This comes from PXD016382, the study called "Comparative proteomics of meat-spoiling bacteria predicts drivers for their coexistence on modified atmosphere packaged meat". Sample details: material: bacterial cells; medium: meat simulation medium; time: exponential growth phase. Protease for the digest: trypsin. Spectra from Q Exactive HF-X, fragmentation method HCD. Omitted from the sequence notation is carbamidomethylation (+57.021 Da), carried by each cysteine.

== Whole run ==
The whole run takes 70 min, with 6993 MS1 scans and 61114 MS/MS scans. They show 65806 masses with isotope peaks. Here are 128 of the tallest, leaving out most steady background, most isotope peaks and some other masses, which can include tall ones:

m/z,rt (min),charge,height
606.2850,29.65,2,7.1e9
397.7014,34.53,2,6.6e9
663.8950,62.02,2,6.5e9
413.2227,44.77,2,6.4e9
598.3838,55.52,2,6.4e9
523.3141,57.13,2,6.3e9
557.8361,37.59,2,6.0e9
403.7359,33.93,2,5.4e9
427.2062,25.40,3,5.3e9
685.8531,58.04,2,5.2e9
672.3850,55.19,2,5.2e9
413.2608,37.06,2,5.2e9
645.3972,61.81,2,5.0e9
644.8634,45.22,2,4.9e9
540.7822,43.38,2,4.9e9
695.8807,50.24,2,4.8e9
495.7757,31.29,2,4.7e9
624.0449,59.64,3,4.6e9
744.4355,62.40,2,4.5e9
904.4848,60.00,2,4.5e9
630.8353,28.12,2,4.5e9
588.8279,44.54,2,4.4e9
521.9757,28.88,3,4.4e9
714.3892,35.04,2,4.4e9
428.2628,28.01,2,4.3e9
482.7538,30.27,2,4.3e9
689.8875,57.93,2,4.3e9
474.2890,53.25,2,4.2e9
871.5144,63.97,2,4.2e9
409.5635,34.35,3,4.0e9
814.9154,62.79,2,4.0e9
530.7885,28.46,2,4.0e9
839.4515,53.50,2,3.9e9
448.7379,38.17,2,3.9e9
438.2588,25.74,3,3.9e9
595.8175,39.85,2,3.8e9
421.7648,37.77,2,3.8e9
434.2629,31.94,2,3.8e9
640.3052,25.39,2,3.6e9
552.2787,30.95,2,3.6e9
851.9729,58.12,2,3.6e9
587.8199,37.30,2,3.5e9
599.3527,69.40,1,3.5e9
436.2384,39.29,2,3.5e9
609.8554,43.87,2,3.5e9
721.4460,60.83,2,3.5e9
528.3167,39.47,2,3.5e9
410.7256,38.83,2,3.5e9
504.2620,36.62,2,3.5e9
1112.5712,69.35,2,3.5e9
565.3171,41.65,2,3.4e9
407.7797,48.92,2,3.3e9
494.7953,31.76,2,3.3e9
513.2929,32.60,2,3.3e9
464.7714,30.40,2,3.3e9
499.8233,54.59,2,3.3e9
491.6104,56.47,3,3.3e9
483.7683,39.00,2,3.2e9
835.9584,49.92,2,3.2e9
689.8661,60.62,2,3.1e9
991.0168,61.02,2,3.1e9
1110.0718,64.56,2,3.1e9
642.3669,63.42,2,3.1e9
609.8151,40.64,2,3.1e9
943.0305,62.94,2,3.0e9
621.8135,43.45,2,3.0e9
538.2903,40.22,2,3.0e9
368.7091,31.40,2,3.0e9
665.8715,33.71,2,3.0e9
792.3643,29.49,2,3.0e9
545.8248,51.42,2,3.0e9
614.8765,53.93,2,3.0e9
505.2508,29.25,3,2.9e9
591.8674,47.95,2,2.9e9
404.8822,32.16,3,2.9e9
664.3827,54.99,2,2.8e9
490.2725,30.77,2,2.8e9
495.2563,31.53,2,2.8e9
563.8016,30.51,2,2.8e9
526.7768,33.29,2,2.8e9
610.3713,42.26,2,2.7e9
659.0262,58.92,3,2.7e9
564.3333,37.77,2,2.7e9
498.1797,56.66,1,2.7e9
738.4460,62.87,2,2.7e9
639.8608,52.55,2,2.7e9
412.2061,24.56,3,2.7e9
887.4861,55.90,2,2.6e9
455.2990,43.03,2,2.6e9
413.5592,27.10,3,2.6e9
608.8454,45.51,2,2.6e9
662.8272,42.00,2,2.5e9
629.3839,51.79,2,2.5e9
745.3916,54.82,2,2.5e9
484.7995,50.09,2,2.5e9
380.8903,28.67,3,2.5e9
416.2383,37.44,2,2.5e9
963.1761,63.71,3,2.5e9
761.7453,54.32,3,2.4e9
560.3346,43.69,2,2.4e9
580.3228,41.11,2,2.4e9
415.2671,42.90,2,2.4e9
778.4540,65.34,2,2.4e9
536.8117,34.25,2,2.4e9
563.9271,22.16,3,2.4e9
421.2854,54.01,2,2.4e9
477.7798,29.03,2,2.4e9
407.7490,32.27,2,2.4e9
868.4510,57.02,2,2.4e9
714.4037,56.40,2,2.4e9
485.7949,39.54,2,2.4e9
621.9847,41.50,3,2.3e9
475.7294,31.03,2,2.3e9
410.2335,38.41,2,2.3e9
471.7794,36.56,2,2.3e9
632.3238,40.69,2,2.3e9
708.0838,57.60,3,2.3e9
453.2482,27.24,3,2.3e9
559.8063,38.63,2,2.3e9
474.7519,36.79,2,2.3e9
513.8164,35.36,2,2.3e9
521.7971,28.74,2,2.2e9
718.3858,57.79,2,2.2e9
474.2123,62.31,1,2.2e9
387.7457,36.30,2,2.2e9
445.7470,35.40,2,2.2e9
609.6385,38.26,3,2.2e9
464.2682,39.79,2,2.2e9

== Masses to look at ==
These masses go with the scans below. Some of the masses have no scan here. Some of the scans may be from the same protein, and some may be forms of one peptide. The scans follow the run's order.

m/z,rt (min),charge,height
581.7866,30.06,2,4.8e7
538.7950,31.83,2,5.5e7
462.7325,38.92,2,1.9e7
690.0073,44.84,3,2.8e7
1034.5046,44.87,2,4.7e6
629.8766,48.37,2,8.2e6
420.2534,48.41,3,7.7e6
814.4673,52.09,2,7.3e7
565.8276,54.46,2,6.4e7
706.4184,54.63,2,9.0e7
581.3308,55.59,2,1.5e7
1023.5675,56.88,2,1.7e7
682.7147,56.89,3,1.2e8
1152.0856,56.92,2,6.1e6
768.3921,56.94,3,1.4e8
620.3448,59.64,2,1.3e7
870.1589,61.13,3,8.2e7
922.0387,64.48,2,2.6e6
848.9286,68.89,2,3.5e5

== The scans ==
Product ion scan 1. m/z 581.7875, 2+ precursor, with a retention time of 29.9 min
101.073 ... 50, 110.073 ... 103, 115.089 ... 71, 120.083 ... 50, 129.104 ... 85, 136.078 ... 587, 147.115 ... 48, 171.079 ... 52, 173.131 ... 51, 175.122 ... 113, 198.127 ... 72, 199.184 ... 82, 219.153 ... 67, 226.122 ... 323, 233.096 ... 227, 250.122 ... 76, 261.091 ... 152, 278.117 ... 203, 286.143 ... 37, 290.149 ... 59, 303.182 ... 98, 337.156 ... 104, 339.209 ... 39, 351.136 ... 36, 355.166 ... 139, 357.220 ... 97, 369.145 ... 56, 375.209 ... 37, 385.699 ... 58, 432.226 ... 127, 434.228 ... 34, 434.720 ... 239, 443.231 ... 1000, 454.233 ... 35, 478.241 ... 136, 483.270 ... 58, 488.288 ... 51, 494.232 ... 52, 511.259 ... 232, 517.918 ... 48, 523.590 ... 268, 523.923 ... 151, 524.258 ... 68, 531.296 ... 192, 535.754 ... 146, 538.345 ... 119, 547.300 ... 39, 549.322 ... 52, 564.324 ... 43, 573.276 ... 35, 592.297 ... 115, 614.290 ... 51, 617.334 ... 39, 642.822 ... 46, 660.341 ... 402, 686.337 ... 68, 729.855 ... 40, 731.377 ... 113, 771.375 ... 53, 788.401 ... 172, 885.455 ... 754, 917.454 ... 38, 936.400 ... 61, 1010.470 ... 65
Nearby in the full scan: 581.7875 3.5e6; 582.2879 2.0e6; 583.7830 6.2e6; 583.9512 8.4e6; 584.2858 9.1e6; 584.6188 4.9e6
Annotation: 175.122 is y1 +R | 303.182 is y3 +AG | 432.226 is y4 +E | 531.296 is y5 +V | 660.341 is y6 +E | 788.401 is y7 +Q | 885.455 is y8 +P | 443.231 is y8^2 | 278.117 is b2 +YN | 771.375 is y7-17 | 385.699 is y7-18^2 | 434.228 is y8-18^2 | 434.720 is y8-17^2 | 261.091 is b2-17 | 250.122 is a2 | 573.276 is precursor-17^2 | 198.127 is int(PQ-28) | 226.122 is int(PQ) | 337.156 is int(PQE-18) | 355.166 is int(PQE) | 454.233 is int(PQEV) | 101.073 is Imm-Q | 136.078 is Imm-Y
Suggested sequence: YNPQEVEAGR
Conf.: 99%
Competing matches: none

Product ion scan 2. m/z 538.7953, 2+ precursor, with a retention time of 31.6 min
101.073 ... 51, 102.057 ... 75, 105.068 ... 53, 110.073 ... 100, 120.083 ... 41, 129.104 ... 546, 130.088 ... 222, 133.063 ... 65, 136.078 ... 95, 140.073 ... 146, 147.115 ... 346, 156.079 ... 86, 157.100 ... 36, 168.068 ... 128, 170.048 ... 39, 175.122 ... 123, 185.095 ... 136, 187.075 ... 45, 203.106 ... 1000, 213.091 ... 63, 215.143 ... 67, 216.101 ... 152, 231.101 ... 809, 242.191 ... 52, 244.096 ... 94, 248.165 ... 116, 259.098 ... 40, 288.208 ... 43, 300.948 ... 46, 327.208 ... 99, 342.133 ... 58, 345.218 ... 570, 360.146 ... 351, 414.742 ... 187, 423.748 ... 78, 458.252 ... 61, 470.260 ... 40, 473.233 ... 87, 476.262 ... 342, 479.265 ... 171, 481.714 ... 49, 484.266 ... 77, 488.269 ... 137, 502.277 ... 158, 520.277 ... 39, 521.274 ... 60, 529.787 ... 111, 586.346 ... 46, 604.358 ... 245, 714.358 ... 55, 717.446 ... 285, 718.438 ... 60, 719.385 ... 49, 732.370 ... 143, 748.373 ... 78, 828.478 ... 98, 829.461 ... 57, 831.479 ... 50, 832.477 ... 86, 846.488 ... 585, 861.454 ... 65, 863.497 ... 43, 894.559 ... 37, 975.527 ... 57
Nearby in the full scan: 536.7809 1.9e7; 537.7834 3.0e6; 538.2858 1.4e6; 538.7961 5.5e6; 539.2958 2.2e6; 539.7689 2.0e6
Annotation: 147.115 is y1 +K | 248.165 is y2 +T | 345.218 is y3 +P | 476.262 is y4 +M | 604.358 is y5 +K | 717.446 is y6 +L | 846.488 is y7 +E | 423.748 is y7^2 | 975.527 is y8 +E | 488.269 is y8^2 | 231.101 is b2 +TE | 360.146 is b3 +E | 473.233 is b4 +L | 732.370 is b6 +KM | 129.104 is y1-18 | 130.088 is y1-17 | 327.208 is y3-18 | 458.252 is y4-18 | 586.346 is y5-18 | 828.478 is y7-18 | 829.461 is y7-17 | 414.742 is y7-18^2 | 479.265 is y8-18^2 | 213.091 is b2-18 | 342.133 is b3-18 | 714.358 is b6-18 | 203.106 is a2 | 529.787 is precursor-18^2 | 242.191 is int(LK) | 259.098 is int(EE) | 502.277 is int(ELKM) | 102.057 is Imm-E
Suggested sequence: TEELKMPTK
Conf.: 99%
Competing matches: none

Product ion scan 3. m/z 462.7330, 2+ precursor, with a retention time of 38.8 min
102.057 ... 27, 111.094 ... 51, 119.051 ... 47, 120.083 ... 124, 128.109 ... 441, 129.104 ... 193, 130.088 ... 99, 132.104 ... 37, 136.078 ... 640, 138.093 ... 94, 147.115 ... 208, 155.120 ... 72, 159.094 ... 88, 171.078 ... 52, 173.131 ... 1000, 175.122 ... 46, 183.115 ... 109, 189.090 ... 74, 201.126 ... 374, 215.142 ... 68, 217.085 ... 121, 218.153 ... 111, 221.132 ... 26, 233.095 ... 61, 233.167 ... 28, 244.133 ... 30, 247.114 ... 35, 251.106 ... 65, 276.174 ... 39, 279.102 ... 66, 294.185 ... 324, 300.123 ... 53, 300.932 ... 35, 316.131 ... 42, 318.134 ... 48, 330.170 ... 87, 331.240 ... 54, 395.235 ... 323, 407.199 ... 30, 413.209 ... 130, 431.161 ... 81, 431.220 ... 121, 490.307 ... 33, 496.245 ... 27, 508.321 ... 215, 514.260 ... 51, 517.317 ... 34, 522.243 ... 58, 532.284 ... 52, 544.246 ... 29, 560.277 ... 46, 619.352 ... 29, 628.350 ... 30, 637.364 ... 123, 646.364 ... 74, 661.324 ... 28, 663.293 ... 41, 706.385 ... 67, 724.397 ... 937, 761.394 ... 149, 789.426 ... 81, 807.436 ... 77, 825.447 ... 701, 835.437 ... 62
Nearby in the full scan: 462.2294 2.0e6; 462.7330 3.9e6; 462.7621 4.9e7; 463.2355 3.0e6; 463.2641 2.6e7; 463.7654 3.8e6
Annotation: 147.115 is y1 +K | 218.153 is y2 +A | 331.240 is y3 +I | 517.317 is y4 +W | 646.364 is y5 +E | 761.394 is y6 +D | 279.102 is b2 +YD | 129.104 is y1-18 | 130.088 is y1-17 | 201.126 is y2-17 | 628.350 is y5-18 | 251.106 is a2 | 431.161 is int(DEW) | 544.246 is int(DEWI) | 102.057 is Imm-E | 136.078 is Imm-Y | 159.094 is Imm-W
Suggested sequence: YDEWIAK
Conf.: 99%
Competing matches: none
Likely interfering peptide: VTSELTFK (2+), giving 294.185 is y2 | 395.235 is y3 | 508.321 is y4 | 637.364 is y5 | 724.397 is y6 | 825.447 is y7

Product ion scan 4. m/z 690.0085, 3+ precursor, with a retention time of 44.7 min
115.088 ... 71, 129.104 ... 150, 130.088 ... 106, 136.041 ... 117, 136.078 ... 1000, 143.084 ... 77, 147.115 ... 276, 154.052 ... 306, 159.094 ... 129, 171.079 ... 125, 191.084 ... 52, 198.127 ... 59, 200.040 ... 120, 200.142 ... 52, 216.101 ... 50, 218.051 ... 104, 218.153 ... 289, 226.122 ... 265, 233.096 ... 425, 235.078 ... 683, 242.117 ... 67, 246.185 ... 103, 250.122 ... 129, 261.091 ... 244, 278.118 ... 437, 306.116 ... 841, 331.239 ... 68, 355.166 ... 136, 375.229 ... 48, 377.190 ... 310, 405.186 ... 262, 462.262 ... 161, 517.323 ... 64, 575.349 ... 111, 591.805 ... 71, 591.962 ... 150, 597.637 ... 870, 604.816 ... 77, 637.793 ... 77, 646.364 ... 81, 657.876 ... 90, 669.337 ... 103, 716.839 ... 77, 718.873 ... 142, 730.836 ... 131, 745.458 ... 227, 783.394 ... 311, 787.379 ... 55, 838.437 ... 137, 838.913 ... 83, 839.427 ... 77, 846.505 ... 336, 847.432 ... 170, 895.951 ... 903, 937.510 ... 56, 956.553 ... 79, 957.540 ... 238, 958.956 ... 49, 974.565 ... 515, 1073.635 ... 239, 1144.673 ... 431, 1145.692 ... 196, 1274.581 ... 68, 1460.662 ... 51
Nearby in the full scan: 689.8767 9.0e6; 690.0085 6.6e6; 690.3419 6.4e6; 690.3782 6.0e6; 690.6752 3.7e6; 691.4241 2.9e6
Relative to scan 3, the neutral mass is about 1143.55 Da heavier. Recurring here: that scan's y1, y2, y3, y4 and y5.
Annotation: 147.115 is y1 +K | 218.153 is y2 +A | 331.239 is y3 +I | 517.323 is y4 +W | 646.364 is y5 +E | 604.816 is y10^2 | 669.337 is y11^2 +E | 718.873 is y12^2 +V | 783.394 is y13^2 +E | 847.432 is y14^2 +Q | 895.951 is y15^2 +P | 597.637 is y15^3 | 278.118 is b2 +YN | 129.104 is y1-18 | 130.088 is y1-17 | 200.142 is y2-18 | 838.913 is y14-17^2 | 261.091 is b2-17 | 250.122 is a2 | 355.166 is int(PQE) | 136.078 is Imm-Y | 159.094 is Imm-W
Suggested sequence: YNPQEVEAGRYDEWIAK
Conf.: 99%
Competing matches: none
Likely interfering peptide: SM(ox)AVQTGLLSEVK (2+), giving 235.078 is b2 | 246.185 is y2 | 306.116 is b3 | 375.229 is y3 | 405.186 is b4 | 462.262 is y4 | 575.349 is y5 | 745.458 is y7 | 846.505 is y8 | 974.565 is y9 | 1073.635 is y10 | 1144.673 is y11

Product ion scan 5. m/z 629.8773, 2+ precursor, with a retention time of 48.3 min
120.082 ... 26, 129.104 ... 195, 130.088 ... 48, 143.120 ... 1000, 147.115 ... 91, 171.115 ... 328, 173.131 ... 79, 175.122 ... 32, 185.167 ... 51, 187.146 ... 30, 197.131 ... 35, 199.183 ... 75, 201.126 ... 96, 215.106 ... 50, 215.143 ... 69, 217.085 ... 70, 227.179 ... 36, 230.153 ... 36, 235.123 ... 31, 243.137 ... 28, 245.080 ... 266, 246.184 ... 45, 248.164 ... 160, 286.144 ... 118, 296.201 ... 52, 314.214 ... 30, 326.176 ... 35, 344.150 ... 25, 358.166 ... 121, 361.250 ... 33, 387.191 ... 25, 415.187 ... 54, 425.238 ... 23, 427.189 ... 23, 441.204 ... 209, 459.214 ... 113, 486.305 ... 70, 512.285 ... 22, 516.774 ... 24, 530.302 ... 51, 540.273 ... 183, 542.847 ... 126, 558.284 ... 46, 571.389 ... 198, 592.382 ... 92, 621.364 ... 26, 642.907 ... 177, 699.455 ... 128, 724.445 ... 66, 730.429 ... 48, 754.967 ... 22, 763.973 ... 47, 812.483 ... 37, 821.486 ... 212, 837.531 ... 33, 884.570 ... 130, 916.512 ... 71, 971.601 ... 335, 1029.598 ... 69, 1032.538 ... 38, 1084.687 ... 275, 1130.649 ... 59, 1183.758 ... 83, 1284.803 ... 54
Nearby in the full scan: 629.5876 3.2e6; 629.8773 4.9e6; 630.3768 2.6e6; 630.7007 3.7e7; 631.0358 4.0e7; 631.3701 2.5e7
Annotation: 175.122 is y1 +R | 730.429 is y6 | 916.512 is y7 +W | 1029.598 is y8 +L | 1130.649 is y9 +T | 230.153 is b2 +KT | 621.364 is precursor-17^2
Suggested sequence: KTLWNNLLTR
Conf.: 90%
Competing matches: none

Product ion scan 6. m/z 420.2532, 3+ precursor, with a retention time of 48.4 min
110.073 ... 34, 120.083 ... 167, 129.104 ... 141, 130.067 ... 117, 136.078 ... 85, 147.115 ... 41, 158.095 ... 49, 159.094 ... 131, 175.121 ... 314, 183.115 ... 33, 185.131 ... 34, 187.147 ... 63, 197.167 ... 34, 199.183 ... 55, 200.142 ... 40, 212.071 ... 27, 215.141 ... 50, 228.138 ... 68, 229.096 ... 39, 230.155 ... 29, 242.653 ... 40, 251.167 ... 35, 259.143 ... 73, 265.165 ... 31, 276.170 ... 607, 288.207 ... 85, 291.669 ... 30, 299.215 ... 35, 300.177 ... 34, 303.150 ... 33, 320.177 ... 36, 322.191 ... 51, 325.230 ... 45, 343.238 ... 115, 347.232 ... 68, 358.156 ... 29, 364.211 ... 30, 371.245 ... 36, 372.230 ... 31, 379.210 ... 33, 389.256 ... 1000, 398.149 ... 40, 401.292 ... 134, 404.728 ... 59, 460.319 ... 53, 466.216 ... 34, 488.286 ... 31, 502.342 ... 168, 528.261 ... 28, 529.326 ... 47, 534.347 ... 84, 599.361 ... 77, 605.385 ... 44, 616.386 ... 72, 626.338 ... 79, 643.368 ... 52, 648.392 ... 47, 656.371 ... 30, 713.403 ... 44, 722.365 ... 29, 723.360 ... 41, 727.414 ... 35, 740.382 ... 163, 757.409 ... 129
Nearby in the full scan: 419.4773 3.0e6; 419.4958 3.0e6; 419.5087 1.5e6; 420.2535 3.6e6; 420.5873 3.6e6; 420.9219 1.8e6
Annotation: 175.121 is y1 +R | 276.170 is y2 +T | 389.256 is y3 +L | 502.342 is y4 +L | 616.386 is y5 +N | 230.155 is b2 +KT | 343.238 is b3 +L | 529.326 is b4 +W | 265.165 is b4^2 | 643.368 is b5 +N | 757.409 is b6 +N | 379.210 is b6^2 | 158.095 is y1-17 | 259.143 is y2-17 | 371.245 is y3-18 | 372.230 is y3-17 | 599.361 is y5-17 | 713.403 is y6-17 | 325.230 is b3-18 | 626.338 is b5-17 | 740.382 is b6-17 | 187.147 is int(TL-28) | 200.142 is int(NL-28) | 215.141 is int(TL) | 228.138 is int(NL) | 229.096 is int(NN) | 300.177 is int(LW) | 159.094 is Imm-W
Suggested sequence: KTLWNNLLTR
Conf.: 99%
Competing matches: none
Likely interfering peptide: YGHLGEGFLLR (3+), giving 288.207 is y2 | 358.156 is b3 | 401.292 is y3 | 528.261 is b5 | 605.385 is y5

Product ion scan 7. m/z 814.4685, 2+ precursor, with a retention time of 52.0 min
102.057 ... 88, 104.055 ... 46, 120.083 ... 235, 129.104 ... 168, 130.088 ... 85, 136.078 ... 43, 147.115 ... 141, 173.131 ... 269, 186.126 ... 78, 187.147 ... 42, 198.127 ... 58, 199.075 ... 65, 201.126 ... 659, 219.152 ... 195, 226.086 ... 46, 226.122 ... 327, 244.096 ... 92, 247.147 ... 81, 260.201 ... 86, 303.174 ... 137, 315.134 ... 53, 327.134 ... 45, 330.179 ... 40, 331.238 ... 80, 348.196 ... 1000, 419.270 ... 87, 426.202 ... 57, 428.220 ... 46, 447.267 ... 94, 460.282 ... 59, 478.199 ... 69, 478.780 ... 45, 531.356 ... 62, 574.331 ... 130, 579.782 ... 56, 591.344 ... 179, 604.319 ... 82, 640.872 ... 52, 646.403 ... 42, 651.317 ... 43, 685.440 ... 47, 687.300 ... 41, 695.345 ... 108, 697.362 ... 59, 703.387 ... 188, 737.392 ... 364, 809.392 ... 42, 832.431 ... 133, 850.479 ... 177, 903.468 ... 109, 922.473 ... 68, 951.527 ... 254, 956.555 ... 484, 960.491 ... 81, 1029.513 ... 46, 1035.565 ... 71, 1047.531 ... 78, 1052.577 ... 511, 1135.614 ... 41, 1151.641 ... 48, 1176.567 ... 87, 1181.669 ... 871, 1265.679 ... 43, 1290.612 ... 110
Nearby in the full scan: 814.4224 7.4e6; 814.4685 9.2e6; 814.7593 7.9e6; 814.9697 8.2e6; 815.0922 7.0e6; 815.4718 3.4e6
Annotation: 147.115 is y1 +K | 260.201 is y2 +I | 531.356 is y5 +SAI | 956.555 is y9 | 478.780 is y9^2 | 1181.669 is y11 +PQ | 591.344 is y11^2 | 640.872 is y12^2 +V | 201.126 is b2 +TV | 348.196 is b3 +F | 447.267 is b4 +V | 129.104 is y1-18 | 130.088 is y1-17 | 173.131 is a2 | 419.270 is a4 | 198.127 is int(PQ-28) | 219.152 is int(VF-28) | 226.122 is int(PQ) | 247.147 is int(VF) | 426.202 is int(PNVD) | 651.317 is int(PQPNVD) | 120.083 is Imm-F
Suggested sequence: TVFVPQPNVDSAIIK
Conf.: 99%
Competing matches: none
Likely interfering peptide: KFEQAVEAGSENVTTLYNEAIK (3+), giving 331.238 is y3 | 460.282 is y4 | 574.331 is y5 | 604.319 is b5 | 703.387 is b6 | 737.392 is y6 | 832.431 is b7 | 850.479 is y7 | 903.468 is b8 | 951.527 is y8 | 960.491 is b9 | 1047.531 is b10 | 1052.577 is y9 | 1151.641 is y10 | 1176.567 is b11 | 1290.612 is b12

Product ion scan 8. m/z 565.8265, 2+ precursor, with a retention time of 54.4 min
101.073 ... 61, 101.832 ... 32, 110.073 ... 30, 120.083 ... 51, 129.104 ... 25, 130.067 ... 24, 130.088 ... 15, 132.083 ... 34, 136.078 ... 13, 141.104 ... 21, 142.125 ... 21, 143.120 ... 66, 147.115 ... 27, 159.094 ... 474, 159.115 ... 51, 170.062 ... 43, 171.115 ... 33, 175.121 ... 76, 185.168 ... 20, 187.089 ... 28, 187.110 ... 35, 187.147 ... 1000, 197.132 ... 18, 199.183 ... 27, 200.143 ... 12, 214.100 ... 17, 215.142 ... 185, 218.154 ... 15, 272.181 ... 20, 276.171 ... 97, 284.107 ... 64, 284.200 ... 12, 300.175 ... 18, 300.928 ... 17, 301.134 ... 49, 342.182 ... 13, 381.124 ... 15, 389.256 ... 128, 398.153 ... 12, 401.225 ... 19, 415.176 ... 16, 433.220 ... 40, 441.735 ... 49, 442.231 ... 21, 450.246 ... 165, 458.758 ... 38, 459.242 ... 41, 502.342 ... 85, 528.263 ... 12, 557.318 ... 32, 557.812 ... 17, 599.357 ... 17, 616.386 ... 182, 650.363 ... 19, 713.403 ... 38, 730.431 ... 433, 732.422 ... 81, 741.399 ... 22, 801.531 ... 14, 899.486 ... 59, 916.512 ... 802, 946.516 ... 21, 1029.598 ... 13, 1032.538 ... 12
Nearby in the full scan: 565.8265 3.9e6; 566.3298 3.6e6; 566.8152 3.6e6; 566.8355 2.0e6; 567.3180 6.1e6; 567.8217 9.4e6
Compared with scan 6, this peptide measures about 128.10 Da lighter. The peaks in common include that scan's y1, y2, y3, y4 and y5. Moved by the same mass: scan 6's b3 to 215.142 (b2 here), b4 to 401.225 (b3 here).
Annotation: 175.121 is y1 +R | 276.171 is y2 +T | 389.256 is y3 +L | 502.342 is y4 +L | 616.386 is y5 +N | 730.431 is y6 +N | 916.512 is y7 +W | 458.758 is y7^2 | 1029.598 is y8 +L | 215.142 is b2 +TL | 401.225 is b3 +W | 599.357 is y5-17 | 713.403 is y6-17 | 899.486 is y7-17 | 450.246 is y7-17^2 | 197.132 is b2-18 | 187.147 is a2 | 557.318 is precursor-17^2 | 272.181 is int(LW-28) | 300.175 is int(LW) | 301.134 is int(WN) | 342.182 is int(NNL) | 415.176 is int(WNN) | 528.263 is int(LWNN) | 159.094 is Imm-W
Suggested sequence: TLWNNLLTR
Conf.: 99%
Competing matches: none

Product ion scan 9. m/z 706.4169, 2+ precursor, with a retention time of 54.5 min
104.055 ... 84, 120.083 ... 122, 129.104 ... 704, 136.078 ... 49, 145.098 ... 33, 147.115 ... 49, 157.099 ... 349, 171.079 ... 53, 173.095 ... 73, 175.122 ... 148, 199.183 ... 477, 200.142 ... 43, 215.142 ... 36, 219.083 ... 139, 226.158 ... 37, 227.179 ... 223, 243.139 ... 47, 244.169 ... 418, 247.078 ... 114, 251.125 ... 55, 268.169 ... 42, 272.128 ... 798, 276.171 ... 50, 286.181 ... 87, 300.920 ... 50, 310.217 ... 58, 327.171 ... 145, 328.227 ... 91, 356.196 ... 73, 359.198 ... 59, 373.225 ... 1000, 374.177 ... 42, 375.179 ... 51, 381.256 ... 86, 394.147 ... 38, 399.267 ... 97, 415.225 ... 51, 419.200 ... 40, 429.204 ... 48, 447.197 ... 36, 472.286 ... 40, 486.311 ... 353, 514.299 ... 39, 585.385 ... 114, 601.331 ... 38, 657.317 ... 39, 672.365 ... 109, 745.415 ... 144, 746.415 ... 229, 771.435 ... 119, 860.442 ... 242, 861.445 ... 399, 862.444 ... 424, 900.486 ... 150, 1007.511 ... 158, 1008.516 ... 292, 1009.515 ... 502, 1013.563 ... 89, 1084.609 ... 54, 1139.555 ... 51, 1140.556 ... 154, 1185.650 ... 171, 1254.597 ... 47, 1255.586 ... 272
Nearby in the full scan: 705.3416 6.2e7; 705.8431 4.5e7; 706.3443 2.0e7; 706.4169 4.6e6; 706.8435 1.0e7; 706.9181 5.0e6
Annotation: 147.115 is y1 +K | 244.169 is y2 +P | 359.198 is y3 +D | 472.286 is y4 +I | 601.331 is y5 +E | 672.365 is y6 +A | 771.435 is y7 +V | 900.486 is y8 +E | 1013.563 is y9 +L | 1084.609 is y10 +A | 1185.650 is y11 +T | 227.179 is b2 +LI | 328.227 is b3 +T | 399.267 is b4 +A | 129.104 is y1-18 | 226.158 is y2-18 | 310.217 is b3-18 | 381.256 is b4-18 | 199.183 is a2 | 268.169 is int(ITA-18) | 286.181 is int(ITA) | 415.225 is int(TALE) | 429.204 is int(EVAE)
Suggested sequence: LITALEVAEIDPK
Conf.: 99%
Competing matches: none

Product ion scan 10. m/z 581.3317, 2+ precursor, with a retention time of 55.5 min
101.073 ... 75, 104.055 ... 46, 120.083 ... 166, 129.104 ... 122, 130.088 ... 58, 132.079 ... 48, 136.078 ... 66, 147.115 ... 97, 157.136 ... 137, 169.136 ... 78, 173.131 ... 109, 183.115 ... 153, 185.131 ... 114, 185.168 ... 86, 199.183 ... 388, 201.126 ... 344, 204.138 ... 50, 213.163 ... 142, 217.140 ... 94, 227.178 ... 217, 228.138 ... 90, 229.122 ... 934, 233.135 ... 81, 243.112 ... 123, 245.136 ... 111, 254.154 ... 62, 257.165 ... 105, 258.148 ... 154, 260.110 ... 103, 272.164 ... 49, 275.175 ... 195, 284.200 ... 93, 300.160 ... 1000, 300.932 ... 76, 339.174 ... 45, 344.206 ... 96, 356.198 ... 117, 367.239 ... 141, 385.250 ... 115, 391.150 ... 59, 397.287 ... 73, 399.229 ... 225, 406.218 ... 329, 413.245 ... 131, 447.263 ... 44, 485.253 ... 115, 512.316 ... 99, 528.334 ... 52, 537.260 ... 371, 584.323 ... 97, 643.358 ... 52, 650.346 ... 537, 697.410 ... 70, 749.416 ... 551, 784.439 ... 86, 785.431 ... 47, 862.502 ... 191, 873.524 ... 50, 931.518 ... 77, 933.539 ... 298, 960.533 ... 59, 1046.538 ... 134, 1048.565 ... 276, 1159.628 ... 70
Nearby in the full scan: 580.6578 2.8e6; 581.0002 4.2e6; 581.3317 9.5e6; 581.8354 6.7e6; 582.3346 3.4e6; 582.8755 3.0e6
Annotation: 147.115 is y1 +K | 275.175 is y2 +Q | 406.218 is y3 +M | 537.260 is y4 +M | 650.346 is y5 +I | 749.416 is y6 +V | 862.502 is y7 +L | 933.539 is y8 +A | 1048.565 is y9 +D | 229.122 is b2 +ID | 300.160 is b3 +A | 413.245 is b4 +L | 512.316 is b5 +V | 129.104 is y1-18 | 130.088 is y1-17 | 257.165 is y2-18 | 258.148 is y2-17 | 201.126 is a2 | 272.164 is a3 | 385.250 is a4 | 157.136 is int(AL-28) | 185.131 is int(AL) | 185.168 is int(LV-28) | 213.163 is int(LV) | 217.140 is int(IM-28) | 245.136 is int(IM) | 260.110 is int(MQ) | 284.200 is int(ALV) | 344.206 is int(VIM) | 391.150 is int(MMQ) | 397.287 is int(ALVI) | 399.229 is int(DALV) | 101.073 is Imm-Q | 104.055 is Imm-M
Suggested sequence: IDALVIMMQK
Conf.: 99%
Competing matches: none
Likely interfering peptide: ILLNQIDFSLVNHSK (3+), giving 227.178 is b2 | 485.253 is y4 | 584.323 is y5 | 697.410 is y6 | 784.439 is y7 | 931.518 is y8 | 1046.538 is y9 | 1159.628 is y10

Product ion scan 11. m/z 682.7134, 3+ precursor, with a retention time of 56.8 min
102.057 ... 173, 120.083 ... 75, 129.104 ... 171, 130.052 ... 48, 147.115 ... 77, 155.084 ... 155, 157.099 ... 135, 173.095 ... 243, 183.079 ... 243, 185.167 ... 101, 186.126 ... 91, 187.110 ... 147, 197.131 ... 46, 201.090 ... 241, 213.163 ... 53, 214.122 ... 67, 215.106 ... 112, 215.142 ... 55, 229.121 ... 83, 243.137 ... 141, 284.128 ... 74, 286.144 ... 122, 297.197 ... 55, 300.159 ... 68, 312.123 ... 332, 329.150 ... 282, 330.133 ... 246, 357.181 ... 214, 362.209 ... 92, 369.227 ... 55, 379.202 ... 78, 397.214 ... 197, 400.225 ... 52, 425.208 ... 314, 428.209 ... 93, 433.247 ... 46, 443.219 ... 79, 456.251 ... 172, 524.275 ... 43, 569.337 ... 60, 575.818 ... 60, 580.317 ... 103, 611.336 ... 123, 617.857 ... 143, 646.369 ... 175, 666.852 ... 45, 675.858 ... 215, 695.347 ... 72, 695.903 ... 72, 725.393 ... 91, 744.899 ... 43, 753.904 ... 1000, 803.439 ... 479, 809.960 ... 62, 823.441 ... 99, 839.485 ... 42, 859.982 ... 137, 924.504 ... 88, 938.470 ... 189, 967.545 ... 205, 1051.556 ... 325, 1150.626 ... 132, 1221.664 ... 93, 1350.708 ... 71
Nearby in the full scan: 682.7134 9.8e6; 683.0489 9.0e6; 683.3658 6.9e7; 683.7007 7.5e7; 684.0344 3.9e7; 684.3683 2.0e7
Annotation: 839.485 is y7 | 967.545 is y9 +GA | 617.857 is y12^2 +PGI | 646.369 is y13^2 +G | 695.903 is y14^2 +V | 809.960 is y16^2 +VE | 215.106 is b2 +DV | 329.150 is b3 +N | 312.123 is b3-17 | 187.110 is a2 | 102.057 is Imm-E
Suggested sequence: DVNVVEVGPGIGALTEHLAR
Conf.: 90%
Competing matches: none
Likely interfering peptide: EAELVGVEAVIDKDFASQK (3+), giving 147.115 is y1 | 201.090 is b2 | 330.133 is b3 | 362.209 is y3 | 433.247 is y4 | 443.219 is b4 | 580.317 is y5 | 695.347 is y6 | 823.441 is y7 | 938.470 is y8 | 1051.556 is y9 | 1150.626 is y10 | 1221.664 is y11 | 1350.708 is y12

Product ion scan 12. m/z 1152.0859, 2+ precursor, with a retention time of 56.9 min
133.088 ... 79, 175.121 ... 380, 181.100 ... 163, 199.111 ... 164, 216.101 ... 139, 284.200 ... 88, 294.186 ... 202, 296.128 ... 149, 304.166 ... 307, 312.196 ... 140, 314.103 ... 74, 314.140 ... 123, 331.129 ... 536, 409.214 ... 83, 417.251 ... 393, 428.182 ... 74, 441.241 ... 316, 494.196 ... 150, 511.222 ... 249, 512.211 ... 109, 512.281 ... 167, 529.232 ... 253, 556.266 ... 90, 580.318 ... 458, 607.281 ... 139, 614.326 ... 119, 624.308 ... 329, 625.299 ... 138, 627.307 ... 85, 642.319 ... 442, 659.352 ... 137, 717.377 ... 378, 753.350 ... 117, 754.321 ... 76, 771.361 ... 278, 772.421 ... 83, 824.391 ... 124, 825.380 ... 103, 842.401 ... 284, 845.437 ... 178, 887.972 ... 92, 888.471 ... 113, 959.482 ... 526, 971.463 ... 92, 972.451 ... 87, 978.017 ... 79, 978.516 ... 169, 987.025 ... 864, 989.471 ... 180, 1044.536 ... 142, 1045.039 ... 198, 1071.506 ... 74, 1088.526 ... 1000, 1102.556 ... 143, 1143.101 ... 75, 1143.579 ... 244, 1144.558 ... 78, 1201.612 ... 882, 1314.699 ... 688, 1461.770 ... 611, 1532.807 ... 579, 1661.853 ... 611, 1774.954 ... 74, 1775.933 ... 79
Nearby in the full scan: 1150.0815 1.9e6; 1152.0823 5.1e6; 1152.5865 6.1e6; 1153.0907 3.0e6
Annotation: 175.121 is y1 +R | 304.166 is y2 +E | 417.251 is y3 +I | 580.318 is y4 +Y | 717.377 is y5 +H | 845.437 is y6 +Q | 959.482 is y7 +N | 1088.526 is y8 +E | 1201.612 is y9 +I | 1314.699 is y10 +L | 1461.770 is y11 +F | 1532.807 is y12 +A | 1661.853 is y13 +E | 887.972 is y14^2 +I | 987.025 is y16^2 +PT | 1044.536 is y17^2 +D | 216.101 is b2 +TN | 331.129 is b3 +D | 428.182 is b4 +P | 529.232 is b5 +T | 642.319 is b6 +I | 771.361 is b7 +E | 842.401 is b8 +A | 989.471 is b9 +F | 1102.556 is b10 +L | 1071.506 is y8-17 | 978.017 is y16-18^2 | 978.516 is y16-17^2 | 314.103 is b3-17 | 511.222 is b5-18 | 512.211 is b5-17 | 624.308 is b6-18 | 753.350 is b7-18 | 824.391 is b8-18 | 825.380 is b8-17 | 971.463 is b9-18 | 972.451 is b9-17 | 614.326 is a6 | 1143.579 is precursor-17^2 | 181.100 is int(PT-18) | 199.111 is int(PT) | 294.186 is int(PTI-18) | 296.128 is int(DPT-18) | 312.196 is int(PTI) | 314.140 is int(DPT) | 441.241 is int(PTIE) | 512.281 is int(PTIEA) | 659.352 is int(PTIEAF) | 888.471 is y14^2 iso1 | 1045.039 is y17^2 iso1
Suggested sequence: TNDPTIEAFLIENQHYIER
Conf.: 99%
Competing matches: none

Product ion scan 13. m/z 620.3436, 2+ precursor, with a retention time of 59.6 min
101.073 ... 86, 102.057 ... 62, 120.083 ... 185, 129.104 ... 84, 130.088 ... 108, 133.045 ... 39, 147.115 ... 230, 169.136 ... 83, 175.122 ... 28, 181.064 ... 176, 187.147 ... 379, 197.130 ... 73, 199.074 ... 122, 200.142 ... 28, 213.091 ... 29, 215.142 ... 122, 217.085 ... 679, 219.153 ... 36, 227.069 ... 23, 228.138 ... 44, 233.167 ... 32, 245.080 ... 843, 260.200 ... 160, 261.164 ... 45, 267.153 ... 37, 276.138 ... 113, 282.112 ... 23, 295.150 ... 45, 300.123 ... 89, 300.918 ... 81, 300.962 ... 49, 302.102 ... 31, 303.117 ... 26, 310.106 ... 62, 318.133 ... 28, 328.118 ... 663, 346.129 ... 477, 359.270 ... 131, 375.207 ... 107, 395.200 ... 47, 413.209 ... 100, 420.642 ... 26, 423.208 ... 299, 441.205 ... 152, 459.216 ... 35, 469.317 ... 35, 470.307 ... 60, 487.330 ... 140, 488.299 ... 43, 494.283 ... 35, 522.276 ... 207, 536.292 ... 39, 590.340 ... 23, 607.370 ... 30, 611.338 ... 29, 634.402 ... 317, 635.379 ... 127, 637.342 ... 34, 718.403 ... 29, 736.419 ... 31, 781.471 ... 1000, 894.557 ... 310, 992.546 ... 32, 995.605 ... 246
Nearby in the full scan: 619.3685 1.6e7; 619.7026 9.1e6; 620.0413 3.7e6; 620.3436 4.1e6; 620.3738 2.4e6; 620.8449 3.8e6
Annotation: 147.115 is y1 +K | 260.200 is y2 +I | 359.270 is y3 +V | 487.330 is y4 +Q | 634.402 is y5 +F | 781.471 is y6 +F | 894.557 is y7 +I | 995.605 is y8 +T | 245.080 is b2 +DE | 346.129 is b3 +T | 459.216 is b4 +I | 129.104 is y1-18 | 130.088 is y1-17 | 469.317 is y4-18 | 470.307 is y4-17 | 227.069 is b2-18 | 328.118 is b3-18 | 441.205 is b4-18 | 217.085 is a2 | 318.133 is a3 | 611.338 is precursor-18^2 | 187.147 is int(TI-28) | 197.130 is int(TI-18) | 200.142 is int(QV-28) | 215.142 is int(TI) | 228.138 is int(QV) | 233.167 is int(IF-28) | 261.164 is int(IF) | 267.153 is int(FF-28) | 276.138 is int(FQ) | 295.150 is int(FF) | 375.207 is int(FQV) | 423.208 is int(FFQ) | 522.276 is int(FFQV) | 536.292 is int(IFFQ) | 101.073 is Imm-Q | 102.057 is Imm-E | 120.083 is Imm-F
Suggested sequence: DETIFFQVIK
Conf.: 99%
Competing matches: none

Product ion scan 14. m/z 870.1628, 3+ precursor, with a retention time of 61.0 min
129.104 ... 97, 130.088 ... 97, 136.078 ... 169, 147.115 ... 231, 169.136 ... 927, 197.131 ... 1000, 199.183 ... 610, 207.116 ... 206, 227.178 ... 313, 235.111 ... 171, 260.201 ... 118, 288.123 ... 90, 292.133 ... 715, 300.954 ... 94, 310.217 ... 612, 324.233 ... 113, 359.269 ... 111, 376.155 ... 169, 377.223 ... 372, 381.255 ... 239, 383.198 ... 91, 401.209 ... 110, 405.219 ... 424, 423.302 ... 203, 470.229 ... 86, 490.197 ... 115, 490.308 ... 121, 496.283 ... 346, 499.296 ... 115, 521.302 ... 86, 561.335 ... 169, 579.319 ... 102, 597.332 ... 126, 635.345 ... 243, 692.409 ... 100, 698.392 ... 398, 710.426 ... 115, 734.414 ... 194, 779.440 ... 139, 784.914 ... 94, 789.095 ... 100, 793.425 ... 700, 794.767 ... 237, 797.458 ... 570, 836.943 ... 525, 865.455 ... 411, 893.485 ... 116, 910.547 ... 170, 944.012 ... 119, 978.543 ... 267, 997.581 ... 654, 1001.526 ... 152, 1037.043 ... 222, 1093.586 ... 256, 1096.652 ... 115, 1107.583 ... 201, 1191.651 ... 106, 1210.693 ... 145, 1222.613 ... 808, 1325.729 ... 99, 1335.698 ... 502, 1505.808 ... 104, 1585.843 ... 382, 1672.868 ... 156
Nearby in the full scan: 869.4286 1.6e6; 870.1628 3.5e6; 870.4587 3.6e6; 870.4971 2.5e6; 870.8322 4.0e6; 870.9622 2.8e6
Annotation: 147.115 is y1 +K | 260.201 is y2 +L | 359.269 is y3 +V | 561.335 is y5 +SD | 698.392 is y6 +H | 797.458 is y7 +V | 910.547 is y8 +I | 997.581 is y9 +S | 499.296 is y9^2 | 1096.652 is y10 +V | 1210.693 is y11 +N | 1325.729 is y12 +D | 1585.843 is y14 +PY | 793.425 is y14^2 | 1672.868 is y15 +S | 836.943 is y15^2 | 893.485 is y16^2 +L | 944.012 is y17^2 +T | 1001.526 is y18^2 +D | 1037.043 is y19^2 +A | 1093.586 is y20^2 +L | 1191.651 is y22^2 +PV | 794.767 is y22^3 | 227.178 is b2 +LL | 324.233 is b3 +P | 423.302 is b4 +V | 129.104 is y1-18 | 130.088 is y1-17 | 597.332 is y11-17^2 | 784.914 is y14-17^2 | 199.183 is a2 | 169.136 is int(PV-28) | 197.131 is int(PV) | 288.123 is int(ADT) | 310.217 is int(LPV) | 376.155 is int(PYD) | 381.255 is int(PVLA) | 401.209 is int(LADT) | 490.197 is int(PYDN) | 496.283 is int(PVLAD) | 136.078 is Imm-Y
Suggested sequence: LLPVLADTLSPYDNVSIVHSDVLK
Conf.: 99%
Competing matches: none
Likely interfering peptide: AYGLIDEIMVNSSSLK (2+), giving 235.111 is b2 | 292.133 is b3 | 405.219 is b4 | 521.302 is y5 | 635.345 is y6 | 734.414 is y7 | 865.455 is y8 | 978.543 is y9 | 1107.583 is y10 | 1222.613 is y11 | 1335.698 is y12 | 1505.808 is y14

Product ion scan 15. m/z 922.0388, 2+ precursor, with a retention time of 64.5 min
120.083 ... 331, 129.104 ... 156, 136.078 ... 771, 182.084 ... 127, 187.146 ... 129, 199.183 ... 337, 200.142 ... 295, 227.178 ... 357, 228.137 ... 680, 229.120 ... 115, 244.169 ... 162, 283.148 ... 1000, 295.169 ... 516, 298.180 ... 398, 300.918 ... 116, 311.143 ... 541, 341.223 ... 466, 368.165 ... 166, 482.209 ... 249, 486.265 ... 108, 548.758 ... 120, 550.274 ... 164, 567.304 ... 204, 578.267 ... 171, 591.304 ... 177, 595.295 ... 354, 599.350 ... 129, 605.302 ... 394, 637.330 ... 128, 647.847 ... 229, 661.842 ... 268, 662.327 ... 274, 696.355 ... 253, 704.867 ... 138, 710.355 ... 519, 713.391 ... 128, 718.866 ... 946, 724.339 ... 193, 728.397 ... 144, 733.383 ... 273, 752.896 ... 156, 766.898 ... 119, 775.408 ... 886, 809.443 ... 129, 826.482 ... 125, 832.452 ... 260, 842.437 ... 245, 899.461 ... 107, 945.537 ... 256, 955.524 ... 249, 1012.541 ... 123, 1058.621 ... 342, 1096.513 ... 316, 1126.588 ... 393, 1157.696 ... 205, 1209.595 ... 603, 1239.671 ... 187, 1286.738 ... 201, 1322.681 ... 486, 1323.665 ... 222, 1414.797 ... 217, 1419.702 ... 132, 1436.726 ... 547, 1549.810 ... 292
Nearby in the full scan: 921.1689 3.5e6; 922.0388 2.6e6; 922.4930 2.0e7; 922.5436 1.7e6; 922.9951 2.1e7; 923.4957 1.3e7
Annotation: 244.169 is y2 +PK | 733.383 is y7 | 832.452 is y8 +V | 945.537 is y9 +L | 1058.621 is y10 +L | 1157.696 is y11 +V | 1286.738 is y12 +E | 1414.797 is y13 +Q | 129.104 is y1-18 | 298.180 is b3-18 | 187.146 is a2
Suggested sequence: LTTIQEVLLVTTSEAPK
Conf.: 90%
Competing matches: none
Likely interfering peptide: YFGNIEKEDLLNLIY (2+), giving 182.084 is y1 | 295.169 is y2 | 311.143 is b2 | 368.165 is b3 | 482.209 is b4 | 595.295 is b5 | 724.339 is b6 | 1096.513 is b9 | 1209.595 is b10 | 1322.681 is b11 | 1436.726 is b12 | 1549.810 is b13

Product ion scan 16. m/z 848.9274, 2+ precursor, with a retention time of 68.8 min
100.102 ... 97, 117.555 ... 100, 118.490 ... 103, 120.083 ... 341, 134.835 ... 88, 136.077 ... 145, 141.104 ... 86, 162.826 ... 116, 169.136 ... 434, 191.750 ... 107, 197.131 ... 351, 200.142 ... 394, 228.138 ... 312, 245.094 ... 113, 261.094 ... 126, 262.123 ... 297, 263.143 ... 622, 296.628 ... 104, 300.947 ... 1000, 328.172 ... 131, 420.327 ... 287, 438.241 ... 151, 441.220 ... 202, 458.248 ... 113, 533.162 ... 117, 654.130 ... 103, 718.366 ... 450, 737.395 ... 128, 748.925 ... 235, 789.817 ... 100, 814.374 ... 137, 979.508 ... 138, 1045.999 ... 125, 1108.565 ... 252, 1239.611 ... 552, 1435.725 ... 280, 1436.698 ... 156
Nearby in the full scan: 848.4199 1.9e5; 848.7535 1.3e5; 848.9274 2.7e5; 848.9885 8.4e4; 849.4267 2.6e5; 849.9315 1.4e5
Annotation: 438.241 is y4 | 737.395 is y7 +DLA | 979.508 is y9 +LE | 1108.565 is y10 +E | 1239.611 is y11 +M | 1435.725 is y13 +PV | 718.366 is y13^2 | 262.123 is b2 +FN | 458.248 is b4 +PV | 245.094 is b2-17 | 441.220 is b4-17 | 328.172 is int(PVM) | 120.083 is Imm-F
Suggested sequence: FNPVMELEDLAGFSK
Conf.: 90%
Competing matches: none

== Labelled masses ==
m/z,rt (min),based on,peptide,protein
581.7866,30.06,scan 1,YNPQEVEAGR,valS
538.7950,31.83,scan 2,TEELKMPTK,valS
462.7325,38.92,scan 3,YDEWIAK,valS
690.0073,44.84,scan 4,YNPQEVEAGRYDEWIAK,valS
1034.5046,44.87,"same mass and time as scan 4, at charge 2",YNPQEVEAGRYDEWIAK,valS
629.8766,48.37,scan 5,KTLWNNLLTR,rsmA
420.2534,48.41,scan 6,KTLWNNLLTR,rsmA
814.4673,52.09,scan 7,TVFVPQPNVDSAIIK,rsmA
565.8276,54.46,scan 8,TLWNNLLTR,rsmA
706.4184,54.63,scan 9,LITALEVAEIDPK,rsmA
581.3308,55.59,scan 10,IDALVIMMQK,rsmA
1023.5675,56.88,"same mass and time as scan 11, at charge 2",DVNVVEVGPGIGALTEHLAR,rsmA
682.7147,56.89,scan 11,DVNVVEVGPGIGALTEHLAR,rsmA
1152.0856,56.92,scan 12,TNDPTIEAFLIENQHYIER,a variant or close relative of valS
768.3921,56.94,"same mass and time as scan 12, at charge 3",TNDPTIEAFLIENQHYIER,a variant or close relative of valS
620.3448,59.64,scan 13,DETIFFQVIK,rsmA
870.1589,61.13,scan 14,LLPVLADTLSPYDNVSIVHSDVLK,rsmA
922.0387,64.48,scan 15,LTTIQEVLLVTTSEAPK,NAD(P)H-dependent oxidoreductase (A0AAW8R9D8)
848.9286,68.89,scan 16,FNPVMELEDLAGFSK,NAD(P)H-dependent oxidoreductase (A0AAW8R9D8)

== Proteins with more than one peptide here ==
- Scans 1, 2, 3, 4 and 12: 5 peptides of Valine--tRNA ligase (valS, A0A7Z8CWU0) or of its close relatives.
- Scans 5, 6, 7, 8, 9, 10, 11, 13 and 14: 8 peptides of Ribosomal RNA small subunit methyltransferase A (rsmA, A0A2R8A3H1). These scans cover residues 52-71, 85-108, 150-159, 196-210, 223-232, 240-249 and 260-272 of its 296 residues.
- Scans 15 and 16: 2 peptides of NAD(P)H-dependent oxidoreductase (MX635_00640, A0AAW8R9D8). These scans cover residues 39-53 and 114-130 of its 188 residues.